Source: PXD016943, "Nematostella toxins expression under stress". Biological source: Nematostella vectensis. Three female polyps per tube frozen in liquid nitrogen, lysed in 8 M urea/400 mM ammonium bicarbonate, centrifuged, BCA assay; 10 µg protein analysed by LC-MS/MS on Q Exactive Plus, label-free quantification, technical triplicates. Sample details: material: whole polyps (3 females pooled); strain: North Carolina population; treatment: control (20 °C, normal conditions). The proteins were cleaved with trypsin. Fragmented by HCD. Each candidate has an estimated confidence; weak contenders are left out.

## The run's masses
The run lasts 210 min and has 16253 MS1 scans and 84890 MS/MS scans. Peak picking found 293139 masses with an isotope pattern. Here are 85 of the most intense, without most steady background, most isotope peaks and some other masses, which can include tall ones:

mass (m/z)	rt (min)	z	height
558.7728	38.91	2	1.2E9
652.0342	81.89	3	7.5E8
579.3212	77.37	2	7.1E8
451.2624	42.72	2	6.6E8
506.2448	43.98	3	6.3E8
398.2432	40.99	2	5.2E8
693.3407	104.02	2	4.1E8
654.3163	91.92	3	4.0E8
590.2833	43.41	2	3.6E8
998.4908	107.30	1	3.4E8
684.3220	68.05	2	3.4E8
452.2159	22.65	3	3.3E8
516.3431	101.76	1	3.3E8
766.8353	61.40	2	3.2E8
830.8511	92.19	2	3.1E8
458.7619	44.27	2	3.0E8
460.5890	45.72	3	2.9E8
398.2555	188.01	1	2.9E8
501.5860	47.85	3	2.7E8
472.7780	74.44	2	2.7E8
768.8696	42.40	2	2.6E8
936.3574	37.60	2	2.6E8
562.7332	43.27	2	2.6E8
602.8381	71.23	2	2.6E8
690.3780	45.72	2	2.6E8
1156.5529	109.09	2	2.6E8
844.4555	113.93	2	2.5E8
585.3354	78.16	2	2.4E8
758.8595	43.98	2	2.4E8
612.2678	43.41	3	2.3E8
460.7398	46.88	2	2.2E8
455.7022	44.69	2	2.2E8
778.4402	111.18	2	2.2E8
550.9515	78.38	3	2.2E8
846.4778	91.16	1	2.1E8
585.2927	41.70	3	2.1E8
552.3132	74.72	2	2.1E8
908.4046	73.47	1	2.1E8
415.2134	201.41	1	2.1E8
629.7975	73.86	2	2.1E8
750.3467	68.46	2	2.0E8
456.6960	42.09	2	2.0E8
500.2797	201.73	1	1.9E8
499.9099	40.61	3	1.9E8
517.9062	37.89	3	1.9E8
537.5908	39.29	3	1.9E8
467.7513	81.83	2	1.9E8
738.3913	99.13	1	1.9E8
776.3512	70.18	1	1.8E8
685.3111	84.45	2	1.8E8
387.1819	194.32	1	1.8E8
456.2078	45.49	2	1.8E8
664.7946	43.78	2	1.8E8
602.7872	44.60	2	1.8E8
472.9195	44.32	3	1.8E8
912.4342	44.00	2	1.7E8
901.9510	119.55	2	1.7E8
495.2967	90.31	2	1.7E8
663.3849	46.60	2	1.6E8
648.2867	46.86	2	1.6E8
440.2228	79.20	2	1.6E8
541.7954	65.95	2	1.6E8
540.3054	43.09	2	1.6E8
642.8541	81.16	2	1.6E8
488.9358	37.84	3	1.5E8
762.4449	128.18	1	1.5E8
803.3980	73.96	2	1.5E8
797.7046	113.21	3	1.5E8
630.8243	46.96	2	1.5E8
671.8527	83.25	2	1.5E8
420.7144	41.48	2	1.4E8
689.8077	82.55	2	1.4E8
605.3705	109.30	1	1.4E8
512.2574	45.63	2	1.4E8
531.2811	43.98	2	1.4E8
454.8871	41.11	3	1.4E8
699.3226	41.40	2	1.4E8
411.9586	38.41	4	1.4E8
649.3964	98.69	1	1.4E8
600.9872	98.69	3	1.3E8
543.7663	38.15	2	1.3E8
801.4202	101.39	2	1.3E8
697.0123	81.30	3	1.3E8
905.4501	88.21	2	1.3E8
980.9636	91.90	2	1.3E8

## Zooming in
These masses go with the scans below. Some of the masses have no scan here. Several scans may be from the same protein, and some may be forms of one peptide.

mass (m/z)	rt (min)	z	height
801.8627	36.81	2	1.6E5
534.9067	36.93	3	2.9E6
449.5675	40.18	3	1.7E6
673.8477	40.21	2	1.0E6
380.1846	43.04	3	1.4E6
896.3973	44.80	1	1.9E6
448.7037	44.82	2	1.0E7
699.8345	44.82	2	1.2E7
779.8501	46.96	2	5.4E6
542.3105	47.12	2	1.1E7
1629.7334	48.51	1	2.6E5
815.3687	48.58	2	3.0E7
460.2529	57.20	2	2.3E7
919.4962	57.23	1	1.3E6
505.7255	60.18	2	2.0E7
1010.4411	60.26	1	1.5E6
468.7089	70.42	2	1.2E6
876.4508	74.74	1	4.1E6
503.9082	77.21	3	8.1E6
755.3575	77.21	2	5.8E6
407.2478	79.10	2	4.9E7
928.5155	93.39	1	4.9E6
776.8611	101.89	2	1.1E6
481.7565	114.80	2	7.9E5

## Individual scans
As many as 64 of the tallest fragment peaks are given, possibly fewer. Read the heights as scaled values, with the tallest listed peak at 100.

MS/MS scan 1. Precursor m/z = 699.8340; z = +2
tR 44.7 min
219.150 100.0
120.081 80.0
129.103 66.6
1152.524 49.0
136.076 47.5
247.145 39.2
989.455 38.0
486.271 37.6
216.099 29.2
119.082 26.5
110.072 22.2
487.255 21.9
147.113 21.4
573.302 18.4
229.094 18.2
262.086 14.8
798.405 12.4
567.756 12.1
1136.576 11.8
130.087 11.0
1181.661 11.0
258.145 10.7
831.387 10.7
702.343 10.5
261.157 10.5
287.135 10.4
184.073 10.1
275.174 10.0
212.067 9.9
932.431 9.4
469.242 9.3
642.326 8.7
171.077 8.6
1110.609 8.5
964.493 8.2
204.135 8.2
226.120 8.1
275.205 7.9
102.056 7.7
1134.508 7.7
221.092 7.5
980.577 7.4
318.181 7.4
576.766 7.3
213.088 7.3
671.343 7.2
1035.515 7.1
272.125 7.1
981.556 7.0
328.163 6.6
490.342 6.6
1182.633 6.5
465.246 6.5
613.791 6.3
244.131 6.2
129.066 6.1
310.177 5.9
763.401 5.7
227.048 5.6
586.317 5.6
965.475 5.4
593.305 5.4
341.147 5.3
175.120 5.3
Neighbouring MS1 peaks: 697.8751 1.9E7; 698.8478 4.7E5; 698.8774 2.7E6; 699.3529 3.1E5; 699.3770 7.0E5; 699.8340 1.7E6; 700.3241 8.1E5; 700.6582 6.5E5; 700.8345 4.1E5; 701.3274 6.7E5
Best candidate: FVYGTEESPQNK
Confidence: 0.99
Identified fragments: 147.113 (y1+), 261.157 (y2+), 486.271 (y4+), 573.302 (y5+), 702.343 (y6+), 831.387 (y7+), 932.431 (y8+), 989.455 (y9+), 1152.524 (y10+), 576.766 (y10++), 247.145 (b2+), 129.103 (y1-H2O+), 130.087 (y1-NH3+), 244.131 (y2-NH3+), 469.242 (y4-NH3+), 1134.508 (y10-H2O+), 567.756 (y10-H2O++), 219.150 (a2+), 221.092 (internal YG), 226.120 (internal PQ), 102.056 (imm(E)), 120.081 (imm(F)), 136.076 (imm(Y))

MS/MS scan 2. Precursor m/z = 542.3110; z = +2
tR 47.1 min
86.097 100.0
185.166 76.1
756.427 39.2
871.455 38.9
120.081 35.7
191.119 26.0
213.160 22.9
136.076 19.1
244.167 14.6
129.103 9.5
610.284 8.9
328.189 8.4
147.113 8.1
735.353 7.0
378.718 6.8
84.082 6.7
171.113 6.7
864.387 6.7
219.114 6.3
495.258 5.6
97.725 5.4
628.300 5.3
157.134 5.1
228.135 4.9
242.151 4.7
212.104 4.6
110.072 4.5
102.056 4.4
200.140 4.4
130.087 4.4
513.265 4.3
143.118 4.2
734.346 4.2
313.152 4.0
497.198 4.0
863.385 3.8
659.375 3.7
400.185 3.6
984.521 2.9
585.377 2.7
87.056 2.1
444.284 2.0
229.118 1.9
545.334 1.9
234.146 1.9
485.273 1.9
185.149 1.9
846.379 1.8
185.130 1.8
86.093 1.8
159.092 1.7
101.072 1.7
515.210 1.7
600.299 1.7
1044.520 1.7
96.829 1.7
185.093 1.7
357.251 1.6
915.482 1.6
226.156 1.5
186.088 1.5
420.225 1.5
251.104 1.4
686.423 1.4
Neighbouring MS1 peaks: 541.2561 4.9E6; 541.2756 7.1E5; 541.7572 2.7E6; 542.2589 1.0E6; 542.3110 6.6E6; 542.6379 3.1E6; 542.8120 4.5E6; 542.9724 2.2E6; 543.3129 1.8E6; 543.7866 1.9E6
Best candidate: VIDPNTSLPK
Confidence: 0.99
Identified fragments: 147.113 (y1+), 244.167 (y2+), 357.251 (y3+), 444.284 (y4+), 545.334 (y5+), 659.375 (y6+), 756.427 (y7+), 378.718 (y7++), 871.455 (y8+), 213.160 (b2+), 328.189 (b3+), 129.103 (y1-H2O+), 130.087 (y1-NH3+), 226.156 (y2-H2O+), 185.166 (a2+), 212.104 (internal PN), 229.118 (internal ID), 313.152 (internal PNT), 400.185 (internal PNTS), 513.265 (internal PNTSL), 84.082 (imm(K-NH3)), 86.097 (imm(L/I)), 87.056 (imm(N))

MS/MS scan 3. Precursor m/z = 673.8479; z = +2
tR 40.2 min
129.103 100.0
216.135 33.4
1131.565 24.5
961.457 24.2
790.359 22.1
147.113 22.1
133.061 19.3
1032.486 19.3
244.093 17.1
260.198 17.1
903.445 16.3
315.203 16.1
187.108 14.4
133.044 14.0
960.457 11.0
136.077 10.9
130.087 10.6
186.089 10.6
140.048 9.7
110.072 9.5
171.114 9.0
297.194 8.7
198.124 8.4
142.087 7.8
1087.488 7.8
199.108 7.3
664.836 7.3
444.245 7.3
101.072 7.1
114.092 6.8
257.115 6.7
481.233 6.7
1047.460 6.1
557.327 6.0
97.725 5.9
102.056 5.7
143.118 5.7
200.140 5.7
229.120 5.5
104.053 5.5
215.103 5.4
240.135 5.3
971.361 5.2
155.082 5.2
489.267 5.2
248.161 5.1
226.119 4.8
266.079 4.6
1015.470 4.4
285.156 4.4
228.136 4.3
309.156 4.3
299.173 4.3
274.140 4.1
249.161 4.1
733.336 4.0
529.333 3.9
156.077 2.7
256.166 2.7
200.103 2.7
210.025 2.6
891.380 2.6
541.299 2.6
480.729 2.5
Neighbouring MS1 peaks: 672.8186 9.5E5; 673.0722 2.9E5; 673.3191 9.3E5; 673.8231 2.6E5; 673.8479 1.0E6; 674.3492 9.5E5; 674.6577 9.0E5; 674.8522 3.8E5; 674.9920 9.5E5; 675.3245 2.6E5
Best candidate: SKVEIGEDNDIK
Confidence: 0.99
Identified fragments: 147.113 (y1+), 260.198 (y2+), 489.267 (y4+), 733.336 (y6+), 790.359 (y7+), 903.445 (y8+), 1032.486 (y9+), 1131.565 (y10+), 216.135 (b2+), 315.203 (b3+), 444.245 (b4+), 557.327 (b5+), 1087.488 (b10+), 129.103 (y1-H2O+), 130.087 (y1-NH3+), 1015.470 (y9-NH3+), 198.124 (b2-H2O+), 199.108 (b2-NH3+), 297.194 (b3-H2O+), 529.333 (a5+), 664.836 (precursor-H2O++), 102.056 (imm(E))

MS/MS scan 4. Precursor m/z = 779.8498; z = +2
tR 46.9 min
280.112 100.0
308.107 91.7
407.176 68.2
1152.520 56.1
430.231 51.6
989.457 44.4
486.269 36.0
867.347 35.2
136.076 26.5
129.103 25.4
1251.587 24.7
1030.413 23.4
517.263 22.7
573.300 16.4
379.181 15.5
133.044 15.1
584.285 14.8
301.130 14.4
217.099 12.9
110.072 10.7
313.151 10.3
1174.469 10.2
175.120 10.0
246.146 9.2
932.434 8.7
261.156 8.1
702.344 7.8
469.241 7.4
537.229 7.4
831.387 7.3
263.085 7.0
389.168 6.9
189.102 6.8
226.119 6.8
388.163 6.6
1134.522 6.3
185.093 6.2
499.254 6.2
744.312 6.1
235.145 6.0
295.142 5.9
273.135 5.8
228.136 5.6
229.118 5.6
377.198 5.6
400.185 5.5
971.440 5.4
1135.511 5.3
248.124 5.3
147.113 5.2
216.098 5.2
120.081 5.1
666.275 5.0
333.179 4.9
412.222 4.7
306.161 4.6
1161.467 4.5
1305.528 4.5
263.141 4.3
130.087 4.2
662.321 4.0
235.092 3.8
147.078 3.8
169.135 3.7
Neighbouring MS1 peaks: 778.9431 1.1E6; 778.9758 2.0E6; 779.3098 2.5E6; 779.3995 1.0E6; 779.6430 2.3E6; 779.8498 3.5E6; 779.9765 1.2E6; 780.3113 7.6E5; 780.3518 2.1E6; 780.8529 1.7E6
Against scan 1, the neutral mass is about 160.03 Da heavier. Shared peaks include that scan's y2+, y4+, y5+, y6+, y7+, y8+, y9+ and y10+. Moved by the same mass: that scan's b2+ to 407.176 (b3+ here).
Best candidate: C[Carbamidomethyl]FVYGTEESPQNK
Confidence: 0.99
Identified fragments: 147.113 (y1+), 261.156 (y2+), 486.269 (y4+), 573.300 (y5+), 702.344 (y6+), 831.387 (y7+), 932.434 (y8+), 989.457 (y9+), 1152.520 (y10+), 1251.587 (y11+), 308.107 (b2+), 407.176 (b3+), 129.103 (y1-H2O+), 130.087 (y1-NH3+), 469.241 (y4-NH3+), 971.440 (y9-H2O+), 389.168 (b3-H2O+), 133.044 (a1+), 280.112 (a2+), 379.181 (a3+), 185.093 (internal SP), 226.119 (internal PQ), 235.145 (internal VY-CO), 263.141 (internal VY), 295.142 (internal SPQ-H2O), 313.151 (internal SPQ), 120.081 (imm(F)), 136.076 (imm(Y))

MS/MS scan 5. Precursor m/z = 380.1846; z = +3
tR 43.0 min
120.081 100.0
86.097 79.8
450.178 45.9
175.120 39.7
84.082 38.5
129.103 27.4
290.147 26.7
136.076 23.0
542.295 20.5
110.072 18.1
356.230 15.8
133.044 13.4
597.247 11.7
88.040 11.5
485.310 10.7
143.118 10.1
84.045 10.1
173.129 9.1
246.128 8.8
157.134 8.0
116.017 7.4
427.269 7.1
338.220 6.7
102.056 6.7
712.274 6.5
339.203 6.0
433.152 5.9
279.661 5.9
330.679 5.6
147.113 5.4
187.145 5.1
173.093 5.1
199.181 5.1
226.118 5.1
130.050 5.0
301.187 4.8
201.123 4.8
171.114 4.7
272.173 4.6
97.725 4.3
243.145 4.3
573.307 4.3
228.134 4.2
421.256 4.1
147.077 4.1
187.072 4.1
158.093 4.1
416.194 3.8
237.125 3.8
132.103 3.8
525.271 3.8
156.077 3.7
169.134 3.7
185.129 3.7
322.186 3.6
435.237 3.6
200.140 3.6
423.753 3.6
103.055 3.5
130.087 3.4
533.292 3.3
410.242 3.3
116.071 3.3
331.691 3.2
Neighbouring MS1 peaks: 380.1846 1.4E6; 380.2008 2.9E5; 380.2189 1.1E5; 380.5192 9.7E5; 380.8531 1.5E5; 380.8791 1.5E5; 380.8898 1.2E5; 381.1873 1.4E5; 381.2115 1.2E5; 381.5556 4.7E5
Best candidate: KNLADFC[Carbamidomethyl]DR
Confidence: 0.99
Identified fragments: 175.120 (y1+), 290.147 (y2+), 450.178 (y3+), 597.247 (y4+), 712.274 (y5+), 243.145 (b2+), 356.230 (b3+), 427.269 (b4+), 542.295 (b5+), 158.093 (y1-NH3+), 433.152 (y3-NH3+), 226.118 (b2-NH3+), 338.220 (b3-H2O+), 339.203 (b3-NH3+), 410.242 (b4-NH3+), 525.271 (b5-NH3+), 416.194 (b7-H2O++), 157.134 (internal LA-CO), 185.129 (internal LA), 187.072 (internal AD), 200.140 (internal NL-CO), 228.134 (internal NL), 84.082 (imm(K-NH3)), 86.097 (imm(L/I)), 88.040 (imm(D)), 120.081 (imm(F)), 133.044 (imm(C(cam)))

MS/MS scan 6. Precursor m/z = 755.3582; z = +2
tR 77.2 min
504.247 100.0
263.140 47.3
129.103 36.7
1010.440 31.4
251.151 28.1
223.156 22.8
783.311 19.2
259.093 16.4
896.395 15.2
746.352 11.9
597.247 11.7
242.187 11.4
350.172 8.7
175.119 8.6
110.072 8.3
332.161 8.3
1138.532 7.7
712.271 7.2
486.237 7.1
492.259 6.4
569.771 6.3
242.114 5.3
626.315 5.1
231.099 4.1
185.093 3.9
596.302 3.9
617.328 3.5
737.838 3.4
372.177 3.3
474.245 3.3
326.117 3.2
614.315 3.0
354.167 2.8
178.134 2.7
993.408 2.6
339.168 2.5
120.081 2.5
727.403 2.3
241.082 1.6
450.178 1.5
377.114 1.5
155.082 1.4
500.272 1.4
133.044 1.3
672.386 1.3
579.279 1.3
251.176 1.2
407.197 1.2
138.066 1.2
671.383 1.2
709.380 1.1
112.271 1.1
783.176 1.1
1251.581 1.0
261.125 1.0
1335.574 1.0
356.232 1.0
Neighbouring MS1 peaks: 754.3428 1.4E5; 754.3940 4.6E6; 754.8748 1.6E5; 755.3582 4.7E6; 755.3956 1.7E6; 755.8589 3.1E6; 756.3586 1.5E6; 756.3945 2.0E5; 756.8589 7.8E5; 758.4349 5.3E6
Relative to scan 5, the neutral mass is about 371.17 Da heavier. Shared peaks include scan 5's y1+, y3+, y4+ and y5+. Shifted by that mass: scan 5's b2+ to 614.315 (b5+ here), b3+ to 727.403 (b6+ here).
Best candidate: EELKNLADFC[Carbamidomethyl]DR
Confidence: 0.99
Identified fragments: 175.119 (y1+), 450.178 (y3+), 597.247 (y4+), 712.271 (y5+), 783.311 (y6+), 896.395 (y7+), 1010.440 (y8+), 1138.532 (y9+), 569.771 (y9++), 626.315 (y10++), 259.093 (b2+), 372.177 (b3+), 500.272 (b4+), 614.315 (b5+), 727.403 (b6+), 993.408 (y8-NH3+), 241.082 (b2-H2O+), 354.167 (b3-H2O+), 596.302 (b5-H2O+), 231.099 (a2+), 746.352 (precursor-H2O++), 356.232 (internal LKN), 120.081 (imm(F)), 133.044 (imm(C(cam)))

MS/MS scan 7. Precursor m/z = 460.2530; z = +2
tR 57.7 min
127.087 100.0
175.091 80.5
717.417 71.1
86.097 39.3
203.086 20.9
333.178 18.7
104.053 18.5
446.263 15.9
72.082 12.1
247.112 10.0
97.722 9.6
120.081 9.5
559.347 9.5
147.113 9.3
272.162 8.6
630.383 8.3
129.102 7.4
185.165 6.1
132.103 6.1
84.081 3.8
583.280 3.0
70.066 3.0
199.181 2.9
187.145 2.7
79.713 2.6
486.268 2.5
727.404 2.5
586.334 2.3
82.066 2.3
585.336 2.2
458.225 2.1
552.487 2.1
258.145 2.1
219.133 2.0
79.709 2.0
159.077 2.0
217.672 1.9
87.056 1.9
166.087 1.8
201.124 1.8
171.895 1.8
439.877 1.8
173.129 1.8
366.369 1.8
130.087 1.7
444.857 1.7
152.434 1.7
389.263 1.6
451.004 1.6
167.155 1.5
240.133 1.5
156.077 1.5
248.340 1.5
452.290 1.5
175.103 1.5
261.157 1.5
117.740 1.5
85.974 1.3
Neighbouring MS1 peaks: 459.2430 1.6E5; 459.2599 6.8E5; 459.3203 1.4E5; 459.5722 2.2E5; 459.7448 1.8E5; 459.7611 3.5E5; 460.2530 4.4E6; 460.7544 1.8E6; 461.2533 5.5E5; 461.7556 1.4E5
Best candidate: AMSALLGEK
Confidence: 0.99
Identified fragments: 147.113 (y1+), 333.178 (y3+), 446.263 (y4+), 559.347 (y5+), 630.383 (y6+), 717.417 (y7+), 203.086 (b2+), 129.102 (y1-H2O+), 130.087 (y1-NH3+), 258.145 (y2-H2O+), 175.091 (a2+), 159.077 (internal SA), 272.162 (internal SAL), 84.081 (imm(K-NH3)), 86.097 (imm(L/I)), 104.053 (imm(M))

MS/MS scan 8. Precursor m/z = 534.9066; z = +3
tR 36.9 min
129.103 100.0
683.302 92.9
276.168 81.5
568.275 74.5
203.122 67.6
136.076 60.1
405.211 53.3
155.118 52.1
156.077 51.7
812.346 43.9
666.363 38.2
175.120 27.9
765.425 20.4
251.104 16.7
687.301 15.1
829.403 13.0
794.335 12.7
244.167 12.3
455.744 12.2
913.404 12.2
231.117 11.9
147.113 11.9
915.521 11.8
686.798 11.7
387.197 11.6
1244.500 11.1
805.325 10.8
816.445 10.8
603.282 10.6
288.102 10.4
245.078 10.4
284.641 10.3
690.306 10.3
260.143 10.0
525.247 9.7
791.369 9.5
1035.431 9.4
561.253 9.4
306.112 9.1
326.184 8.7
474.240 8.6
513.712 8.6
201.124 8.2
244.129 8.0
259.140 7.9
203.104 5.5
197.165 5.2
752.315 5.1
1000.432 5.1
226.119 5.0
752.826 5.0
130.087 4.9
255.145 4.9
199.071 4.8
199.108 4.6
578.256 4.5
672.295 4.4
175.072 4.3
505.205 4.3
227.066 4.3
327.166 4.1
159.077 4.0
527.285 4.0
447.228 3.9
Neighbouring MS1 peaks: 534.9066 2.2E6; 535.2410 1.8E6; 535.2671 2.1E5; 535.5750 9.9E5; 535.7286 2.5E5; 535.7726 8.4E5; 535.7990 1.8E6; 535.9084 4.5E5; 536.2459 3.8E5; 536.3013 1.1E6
Best candidate: VMKDESTEDYETR
Confidence: 0.99
Identified fragments: 175.120 (y1+), 276.168 (y2+), 405.211 (y3+), 568.275 (y4+), 284.641 (y4++), 683.302 (y5+), 812.346 (y6+), 1000.432 (y8+), 1244.500 (y10+), 686.798 (y11++), 752.315 (y12++), 231.117 (b2+), 474.240 (b4+), 603.282 (b5+), 791.369 (b7+), 1035.431 (b9+), 259.140 (y2-NH3+), 387.197 (y3-H2O+), 794.335 (y6-H2O+), 203.122 (a2+), 227.066 (internal DE-H2O), 244.129 (internal KD), 245.078 (internal DE), 260.143 (internal MK), 136.076 (imm(Y)), 687.301 (y11++ iso1)

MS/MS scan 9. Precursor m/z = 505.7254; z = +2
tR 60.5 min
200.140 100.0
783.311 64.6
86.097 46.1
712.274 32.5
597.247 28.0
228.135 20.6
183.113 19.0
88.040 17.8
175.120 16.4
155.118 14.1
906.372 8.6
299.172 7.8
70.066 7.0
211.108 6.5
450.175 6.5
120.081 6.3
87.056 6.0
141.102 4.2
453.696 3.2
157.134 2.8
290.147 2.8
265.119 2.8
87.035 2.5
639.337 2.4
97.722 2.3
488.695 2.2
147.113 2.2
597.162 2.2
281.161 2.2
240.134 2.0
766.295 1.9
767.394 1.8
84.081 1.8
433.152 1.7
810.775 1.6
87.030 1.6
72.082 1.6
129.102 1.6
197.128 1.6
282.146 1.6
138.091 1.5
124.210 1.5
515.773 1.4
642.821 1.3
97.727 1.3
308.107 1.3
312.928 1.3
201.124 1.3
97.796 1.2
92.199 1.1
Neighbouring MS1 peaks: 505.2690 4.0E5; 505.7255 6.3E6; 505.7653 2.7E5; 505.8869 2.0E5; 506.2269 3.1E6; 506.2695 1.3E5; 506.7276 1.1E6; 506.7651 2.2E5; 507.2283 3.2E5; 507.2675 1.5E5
Relative to scan 5, this peptide measures about 128.10 Da lighter. Shared peaks include that scan's y1+, y2+, y3+, y4+ and y5+. Shifted by that mass: that scan's b3+ to 228.135 (b2+ here), b4+ to 299.172 (b3+ here).
Best candidate: NLADFC[Carbamidomethyl]DR
Confidence: 0.99
Identified fragments: 175.120 (y1+), 290.147 (y2+), 450.175 (y3+), 597.247 (y4+), 712.274 (y5+), 783.311 (y6+), 228.135 (b2+), 299.172 (b3+), 433.152 (y3-NH3+), 211.108 (b2-NH3+), 281.161 (b3-H2O+), 282.146 (b3-NH3+), 87.056 (a1+), 200.140 (a2+), 308.107 (internal FC[Carbamidomethyl]), 86.097 (imm(L/I)), 88.040 (imm(D)), 120.081 (imm(F))

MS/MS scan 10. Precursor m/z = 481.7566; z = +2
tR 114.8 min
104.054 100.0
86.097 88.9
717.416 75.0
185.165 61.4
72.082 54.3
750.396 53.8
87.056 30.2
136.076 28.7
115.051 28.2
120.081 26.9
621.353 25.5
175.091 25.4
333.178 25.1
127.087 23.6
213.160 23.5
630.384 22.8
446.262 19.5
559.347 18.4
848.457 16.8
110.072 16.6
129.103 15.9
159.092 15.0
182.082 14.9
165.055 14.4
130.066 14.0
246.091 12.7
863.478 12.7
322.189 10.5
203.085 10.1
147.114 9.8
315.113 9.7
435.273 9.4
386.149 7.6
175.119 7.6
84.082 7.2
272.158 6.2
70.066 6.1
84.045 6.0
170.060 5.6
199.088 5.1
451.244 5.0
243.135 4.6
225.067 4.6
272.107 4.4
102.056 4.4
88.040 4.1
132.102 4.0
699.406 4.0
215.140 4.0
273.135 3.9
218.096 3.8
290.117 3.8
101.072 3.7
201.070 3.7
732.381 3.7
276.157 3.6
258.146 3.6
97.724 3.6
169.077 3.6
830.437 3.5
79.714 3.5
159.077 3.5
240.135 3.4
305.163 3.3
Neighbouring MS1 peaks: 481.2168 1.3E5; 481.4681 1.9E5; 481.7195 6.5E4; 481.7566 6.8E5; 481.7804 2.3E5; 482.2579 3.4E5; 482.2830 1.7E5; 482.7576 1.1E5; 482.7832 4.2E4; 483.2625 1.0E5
Compared with scan 7, this peptide measures about 43.01 Da heavier. The peaks in common include that scan's y1+, y3+, y4+, y5+, y6+ and y7+. Shifted by that mass: that scan's b2+ to 246.091.
Best candidate: [Carbamyl]-AMSALLGEK
Confidence: 0.80
Identified fragments: 147.114 (y1+), 276.157 (y2+), 333.178 (y3+), 446.262 (y4+), 559.347 (y5+), 630.384 (y6+), 717.416 (y7+), 848.457 (y8+), 115.051 (b1+), 246.091 (b2+), 129.103 (y1-H2O+), 258.146 (y2-H2O+), 699.406 (y7-H2O+), 315.113 (b3-H2O+), 386.149 (b4-H2O+), 87.056 (a1+), 218.096 (a2+), 159.077 (internal SA), 272.107 (internal MSA-H2O), 290.117 (internal MSA), 84.045 (imm(E-H2O)), 84.082 (imm(K-NH3)), 86.097 (imm(L/I)), 102.056 (imm(E)), 104.054 (imm(M))

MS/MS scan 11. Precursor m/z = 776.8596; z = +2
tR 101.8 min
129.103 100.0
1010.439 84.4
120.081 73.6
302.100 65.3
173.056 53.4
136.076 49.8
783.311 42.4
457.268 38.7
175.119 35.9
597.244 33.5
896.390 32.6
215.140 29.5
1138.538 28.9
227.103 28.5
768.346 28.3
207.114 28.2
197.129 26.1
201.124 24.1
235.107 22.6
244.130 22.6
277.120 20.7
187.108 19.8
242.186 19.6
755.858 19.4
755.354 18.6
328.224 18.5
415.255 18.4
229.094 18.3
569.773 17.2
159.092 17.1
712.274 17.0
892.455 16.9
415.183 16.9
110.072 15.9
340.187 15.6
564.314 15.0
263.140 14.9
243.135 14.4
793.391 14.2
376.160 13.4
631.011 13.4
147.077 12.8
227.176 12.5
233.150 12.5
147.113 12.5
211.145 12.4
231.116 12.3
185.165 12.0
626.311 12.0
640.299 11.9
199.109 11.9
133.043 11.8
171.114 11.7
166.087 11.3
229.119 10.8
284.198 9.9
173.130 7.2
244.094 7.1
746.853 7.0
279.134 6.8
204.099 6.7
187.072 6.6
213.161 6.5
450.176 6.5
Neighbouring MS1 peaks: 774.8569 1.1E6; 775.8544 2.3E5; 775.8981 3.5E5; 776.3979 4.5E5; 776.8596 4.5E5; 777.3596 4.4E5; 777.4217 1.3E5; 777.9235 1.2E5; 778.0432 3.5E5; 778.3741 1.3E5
Against scan 6, the neutral mass is about 43.00 Da heavier. The peaks in common include scan 6's y4+, y5+, y6+, y7+, y8+, y9+, y9++ and y10++. Moved by the same mass: scan 6's b2+ to 302.100, b3+ to 415.183.
Best candidate: [Carbamyl]-EELKNLADFC[Carbamidomethyl]DR
Confidence: 0.90
Identified fragments: 175.119 (y1+), 450.176 (y3+), 597.244 (y4+), 712.274 (y5+), 783.311 (y6+), 896.390 (y7+), 1010.439 (y8+), 1138.538 (y9+), 569.773 (y9++), 626.311 (y10++), 173.056 (b1+), 302.100 (b2+), 415.183 (b3+), 640.299 (b5-NH3+), 768.346 (precursor-NH3++), 120.081 (imm(F)), 133.043 (imm(C(cam)))

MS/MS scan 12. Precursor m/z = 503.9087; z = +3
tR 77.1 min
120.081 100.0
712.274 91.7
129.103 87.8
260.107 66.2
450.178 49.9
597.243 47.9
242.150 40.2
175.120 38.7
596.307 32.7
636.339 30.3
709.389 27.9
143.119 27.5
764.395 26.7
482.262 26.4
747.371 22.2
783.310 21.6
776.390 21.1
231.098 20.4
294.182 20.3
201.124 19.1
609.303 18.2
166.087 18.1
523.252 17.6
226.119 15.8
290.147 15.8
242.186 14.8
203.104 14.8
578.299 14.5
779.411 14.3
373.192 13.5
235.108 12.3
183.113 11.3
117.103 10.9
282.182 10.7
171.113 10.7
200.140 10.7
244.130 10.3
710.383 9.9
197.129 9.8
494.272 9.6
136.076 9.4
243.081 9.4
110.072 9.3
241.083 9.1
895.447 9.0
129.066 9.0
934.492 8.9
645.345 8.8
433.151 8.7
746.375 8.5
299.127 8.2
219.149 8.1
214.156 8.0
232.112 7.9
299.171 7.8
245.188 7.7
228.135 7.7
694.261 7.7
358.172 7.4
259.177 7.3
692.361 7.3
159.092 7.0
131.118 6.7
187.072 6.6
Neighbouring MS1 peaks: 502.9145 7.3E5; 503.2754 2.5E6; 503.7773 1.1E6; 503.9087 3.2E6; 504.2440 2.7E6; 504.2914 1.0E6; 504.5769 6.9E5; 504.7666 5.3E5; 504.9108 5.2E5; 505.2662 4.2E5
Same neutral mass as scan 6, at another charge and at about the same time. Shared peaks include that scan's y1+, y3+, y4+, y5+ and y6+.
Best candidate: EELKNLADFC[Carbamidomethyl]DR
Confidence: 0.99
Identified fragments: 175.120 (y1+), 290.147 (y2+), 450.178 (y3+), 597.243 (y4+), 299.127 (y4++), 712.274 (y5+), 783.310 (y6+), 433.151 (y3-NH3+), 694.261 (y5-H2O+), 241.083 (b2-H2O+), 482.262 (b4-H2O+), 596.307 (b5-H2O+), 709.389 (b6-H2O+), 895.447 (b8-H2O+), 231.098 (a2+), 187.072 (internal AD), 200.140 (internal NL-CO), 228.135 (internal NL), 242.186 (internal LK), 299.171 (internal NLA), 120.081 (imm(F))

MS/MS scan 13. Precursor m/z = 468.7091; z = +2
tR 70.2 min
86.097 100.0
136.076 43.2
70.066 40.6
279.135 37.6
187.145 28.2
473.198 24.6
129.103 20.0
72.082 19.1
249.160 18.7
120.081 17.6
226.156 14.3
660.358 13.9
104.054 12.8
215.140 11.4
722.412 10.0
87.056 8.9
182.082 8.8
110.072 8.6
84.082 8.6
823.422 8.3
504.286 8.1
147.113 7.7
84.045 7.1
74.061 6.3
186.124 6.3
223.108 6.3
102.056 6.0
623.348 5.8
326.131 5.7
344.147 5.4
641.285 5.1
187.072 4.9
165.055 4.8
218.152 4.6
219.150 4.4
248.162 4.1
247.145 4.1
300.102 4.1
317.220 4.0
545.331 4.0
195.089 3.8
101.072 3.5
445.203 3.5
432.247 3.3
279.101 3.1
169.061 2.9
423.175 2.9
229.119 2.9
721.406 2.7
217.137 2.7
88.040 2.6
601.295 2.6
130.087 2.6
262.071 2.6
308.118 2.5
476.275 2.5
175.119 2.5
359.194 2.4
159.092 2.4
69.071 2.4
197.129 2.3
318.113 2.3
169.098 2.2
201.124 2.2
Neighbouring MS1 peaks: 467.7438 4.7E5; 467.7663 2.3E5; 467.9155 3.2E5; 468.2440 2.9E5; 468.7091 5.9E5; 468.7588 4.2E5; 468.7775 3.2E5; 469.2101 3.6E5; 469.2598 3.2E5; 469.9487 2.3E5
Best candidate: HGMFPANY
Confidence: 0.65
Identified fragments: 182.082 (y1+), 195.089 (b2+), 326.131 (b3+), 473.198 (b4+), 641.285 (b6+), 279.101 (y2-NH3+), 308.118 (b3-H2O+), 445.203 (a4+), 70.066 (imm(P)), 87.056 (imm(N)), 104.054 (imm(M)), 110.072 (imm(H)), 120.081 (imm(F)), 136.076 (imm(Y))

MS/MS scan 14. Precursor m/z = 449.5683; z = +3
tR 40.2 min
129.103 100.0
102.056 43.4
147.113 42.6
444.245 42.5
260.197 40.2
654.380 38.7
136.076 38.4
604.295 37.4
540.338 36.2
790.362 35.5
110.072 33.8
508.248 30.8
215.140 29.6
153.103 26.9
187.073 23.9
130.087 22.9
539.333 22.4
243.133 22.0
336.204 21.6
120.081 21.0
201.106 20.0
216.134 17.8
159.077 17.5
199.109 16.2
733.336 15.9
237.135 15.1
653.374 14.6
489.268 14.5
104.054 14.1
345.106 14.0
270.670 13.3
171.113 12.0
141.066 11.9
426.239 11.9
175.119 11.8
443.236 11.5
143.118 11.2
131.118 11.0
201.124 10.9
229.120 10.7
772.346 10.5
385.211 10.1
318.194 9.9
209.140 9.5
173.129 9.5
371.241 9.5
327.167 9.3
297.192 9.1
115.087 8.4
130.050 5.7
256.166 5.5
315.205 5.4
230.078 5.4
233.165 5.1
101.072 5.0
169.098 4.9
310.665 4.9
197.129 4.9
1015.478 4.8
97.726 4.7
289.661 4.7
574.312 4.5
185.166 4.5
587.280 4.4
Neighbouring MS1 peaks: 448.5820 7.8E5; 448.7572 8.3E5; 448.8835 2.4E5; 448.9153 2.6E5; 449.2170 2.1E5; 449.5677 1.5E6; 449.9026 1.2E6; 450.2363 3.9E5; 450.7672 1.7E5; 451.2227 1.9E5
The same neutral mass as scan 3, in a different charge state and at about the same time. Shared peaks include scan 3's b2+, b3+, b4+, y1+, y2+, y4+, y6+ and y7+.
Best candidate: SKVEIGEDNDIK
Confidence: 0.99
Identified fragments: 147.113 (y1+), 260.197 (y2+), 489.268 (y4+), 604.295 (y5+), 733.336 (y6+), 790.362 (y7+), 216.134 (b2+), 315.205 (b3+), 444.245 (b4+), 129.103 (y1-H2O+), 130.087 (y1-NH3+), 772.346 (y7-H2O+), 199.109 (b2-NH3+), 297.192 (b3-H2O+), 426.239 (b4-H2O+), 345.106 (internal DND), 102.056 (imm(E))

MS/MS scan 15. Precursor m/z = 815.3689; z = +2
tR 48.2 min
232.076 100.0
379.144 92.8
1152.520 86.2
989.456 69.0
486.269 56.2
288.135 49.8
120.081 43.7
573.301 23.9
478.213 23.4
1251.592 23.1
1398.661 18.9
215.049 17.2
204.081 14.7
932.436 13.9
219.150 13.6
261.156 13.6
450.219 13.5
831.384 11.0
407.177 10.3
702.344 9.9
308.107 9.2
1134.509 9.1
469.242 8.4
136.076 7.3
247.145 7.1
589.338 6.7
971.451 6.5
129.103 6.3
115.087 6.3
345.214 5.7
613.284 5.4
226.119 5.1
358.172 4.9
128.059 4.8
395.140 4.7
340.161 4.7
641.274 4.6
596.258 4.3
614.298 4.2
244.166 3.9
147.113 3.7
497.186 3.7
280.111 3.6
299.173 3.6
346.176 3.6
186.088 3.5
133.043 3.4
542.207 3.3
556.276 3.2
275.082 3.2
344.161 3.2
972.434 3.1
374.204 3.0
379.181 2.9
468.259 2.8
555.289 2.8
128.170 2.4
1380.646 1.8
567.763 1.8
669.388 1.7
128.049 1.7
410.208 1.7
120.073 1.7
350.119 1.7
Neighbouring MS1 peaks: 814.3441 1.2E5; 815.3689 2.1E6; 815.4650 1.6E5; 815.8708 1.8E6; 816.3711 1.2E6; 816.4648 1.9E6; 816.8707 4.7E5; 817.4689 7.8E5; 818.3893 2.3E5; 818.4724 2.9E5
Compared with scan 4, this peptide measures about 71.04 Da heavier. Shared peaks include scan 4's y4+, y5+, y6+, y7+, y8+, y9+, y10+ and y11+. Moved by the same mass: scan 4's b2+ to 379.144 (b3+ here), b3+ to 478.213 (b4+ here).
Best candidate: AC[Carbamidomethyl]FVYGTEESPQNK
Confidence: 0.99
Identified fragments: 147.113 (y1+), 261.156 (y2+), 486.269 (y4+), 573.301 (y5+), 702.344 (y6+), 831.384 (y7+), 932.436 (y8+), 989.456 (y9+), 1152.520 (y10+), 1251.592 (y11+), 1398.661 (y12+), 232.076 (b2+), 379.144 (b3+), 478.213 (b4+), 641.274 (b5+), 129.103 (y1-H2O+), 468.259 (y4-H2O+), 469.242 (y4-NH3+), 555.289 (y5-H2O+), 556.276 (y5-NH3+), 971.451 (y9-H2O+), 972.434 (y9-NH3+), 1134.509 (y10-H2O+), 567.763 (y10-H2O++), 1380.646 (y12-H2O+), 204.081 (a2+), 450.219 (a4+), 613.284 (a5+), 219.150 (internal FV-CO), 226.119 (internal PQ), 247.145 (internal FV), 280.111 (internal C[Carbamidomethyl]F-CO), 308.107 (internal C[Carbamidomethyl]F), 340.161 (internal PQN), 407.177 (internal C[Carbamidomethyl]FV), 410.208 (internal FVY), 120.081 (imm(F)), 133.043 (imm(C(cam))), 136.076 (imm(Y))

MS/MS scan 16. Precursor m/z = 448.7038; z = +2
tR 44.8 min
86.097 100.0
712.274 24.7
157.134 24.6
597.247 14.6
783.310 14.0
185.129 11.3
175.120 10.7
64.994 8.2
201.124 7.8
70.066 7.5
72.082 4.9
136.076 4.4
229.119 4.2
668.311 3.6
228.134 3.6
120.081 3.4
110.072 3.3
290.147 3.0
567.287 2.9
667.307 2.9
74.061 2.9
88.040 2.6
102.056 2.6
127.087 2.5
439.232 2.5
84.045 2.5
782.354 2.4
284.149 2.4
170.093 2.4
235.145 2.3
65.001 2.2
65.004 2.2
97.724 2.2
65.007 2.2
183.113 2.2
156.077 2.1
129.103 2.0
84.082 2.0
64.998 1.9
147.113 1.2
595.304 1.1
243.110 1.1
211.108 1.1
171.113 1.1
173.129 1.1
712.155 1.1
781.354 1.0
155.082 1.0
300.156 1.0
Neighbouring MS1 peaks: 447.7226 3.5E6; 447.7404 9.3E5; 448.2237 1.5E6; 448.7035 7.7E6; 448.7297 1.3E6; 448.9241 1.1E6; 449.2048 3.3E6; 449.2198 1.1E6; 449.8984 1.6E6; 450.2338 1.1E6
Compared with scan 9, the neutral mass is about 114.04 Da lighter. Shared peaks include scan 9's y1+, y2+, y4+, y5+ and y6+. Shifted by that mass: that scan's b3+ to 185.129 (b2+ here).
Best candidate: LADFC[Carbamidomethyl]DR
Confidence: 0.95
Identified fragments: 175.120 (y1+), 290.147 (y2+), 597.247 (y4+), 712.274 (y5+), 783.310 (y6+), 185.129 (b2+), 300.156 (b3+), 157.134 (a2+), 86.097 (imm(L/I)), 88.040 (imm(D)), 120.081 (imm(F))

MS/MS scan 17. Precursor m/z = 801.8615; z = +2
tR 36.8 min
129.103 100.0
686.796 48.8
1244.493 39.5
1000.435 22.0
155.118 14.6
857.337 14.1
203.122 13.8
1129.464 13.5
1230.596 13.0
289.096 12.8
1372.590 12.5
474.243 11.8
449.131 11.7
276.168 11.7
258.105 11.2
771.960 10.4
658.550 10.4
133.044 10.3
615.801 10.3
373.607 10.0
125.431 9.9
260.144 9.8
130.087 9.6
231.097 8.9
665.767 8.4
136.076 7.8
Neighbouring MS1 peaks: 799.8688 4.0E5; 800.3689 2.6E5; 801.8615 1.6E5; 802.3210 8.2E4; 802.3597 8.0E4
The same neutral mass as scan 8, in a different charge state and at about the same time. The peaks in common include that scan's b4+, y2+, y8+, y10+ and y11++.
Best candidate: VMKDESTEDYETR
Confidence: 0.90
Identified fragments: 276.168 (y2+), 1000.435 (y8+), 1129.464 (y9+), 1244.493 (y10+), 1372.590 (y11+), 686.796 (y11++), 474.243 (b4+), 203.122 (a2+), 136.076 (imm(Y))

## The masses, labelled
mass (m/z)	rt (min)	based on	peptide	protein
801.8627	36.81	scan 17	VMKDESTEDYETR	Heme-binding protein 1 (A7SAG2)
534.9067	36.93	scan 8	VMKDESTEDYETR	Heme-binding protein 1 (A7SAG2)
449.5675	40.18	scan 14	SKVEIGEDNDIK	Heme-binding protein 1 (A7SAG2)
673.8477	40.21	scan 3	SKVEIGEDNDIK	Heme-binding protein 1 (A7SAG2)
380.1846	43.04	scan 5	KNLADFC[Carbamidomethyl]DR	Failed axon connections homolog (A7RZI7)
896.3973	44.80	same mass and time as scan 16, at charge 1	LADFC[Carbamidomethyl]DR	Failed axon connections homolog (A7RZI7)
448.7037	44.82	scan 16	LADFC[Carbamidomethyl]DR	Failed axon connections homolog (A7RZI7)
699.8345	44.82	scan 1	FVYGTEESPQNK	Failed axon connections homolog (A7RZI7)
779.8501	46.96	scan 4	C[Carbamidomethyl]FVYGTEESPQNK	Failed axon connections homolog (A7RZI7)
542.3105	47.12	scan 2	VIDPNTSLPK	Drebrin-like protein (A7SYD1)
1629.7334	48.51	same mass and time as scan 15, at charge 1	AC[Carbamidomethyl]FVYGTEESPQNK	Failed axon connections homolog (A7RZI7)
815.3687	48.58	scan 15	AC[Carbamidomethyl]FVYGTEESPQNK	Failed axon connections homolog (A7RZI7)
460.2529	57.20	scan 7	AMSALLGEK	Failed axon connections homolog (A7RZI7)
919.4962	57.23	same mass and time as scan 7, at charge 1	AMSALLGEK	Failed axon connections homolog (A7RZI7)
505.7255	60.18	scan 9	NLADFC[Carbamidomethyl]DR	Failed axon connections homolog (A7RZI7)
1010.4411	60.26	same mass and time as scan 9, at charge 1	NLADFC[Carbamidomethyl]DR	Failed axon connections homolog (A7RZI7)
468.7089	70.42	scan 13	HGMFPANY (uncertain)	Drebrin-like protein (A7SYD1), if the peptide is right
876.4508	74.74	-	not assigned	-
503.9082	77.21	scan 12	EELKNLADFC[Carbamidomethyl]DR	Failed axon connections homolog (A7RZI7)
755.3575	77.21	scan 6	EELKNLADFC[Carbamidomethyl]DR	Failed axon connections homolog (A7RZI7)
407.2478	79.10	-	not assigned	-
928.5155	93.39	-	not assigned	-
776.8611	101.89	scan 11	[Carbamyl]-EELKNLADFC[Carbamidomethyl]DR	Failed axon connections homolog (A7RZI7)
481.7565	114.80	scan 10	[Carbamyl]-AMSALLGEK (uncertain)	Failed axon connections homolog (A7RZI7), if the peptide is right

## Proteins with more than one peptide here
- Scans 1, 4, 5, 6, 7, 9, 11, 12, 15 and 16: 8 peptides of Failed axon connections homolog (NEMVEDRAFT_v1g98829, A7RZI7). These scans cover residues 165-173, 193-206 and 210-221 of its 230 residues. Scan 10 may belong here too.
- Scans 3, 8, 14 and 17: 2 peptides of Heme-binding protein 1 (NEMVEDRAFT_v1g111050, A7SAG2). These scans cover residues 4-16 and 66-77 of its 174 residues.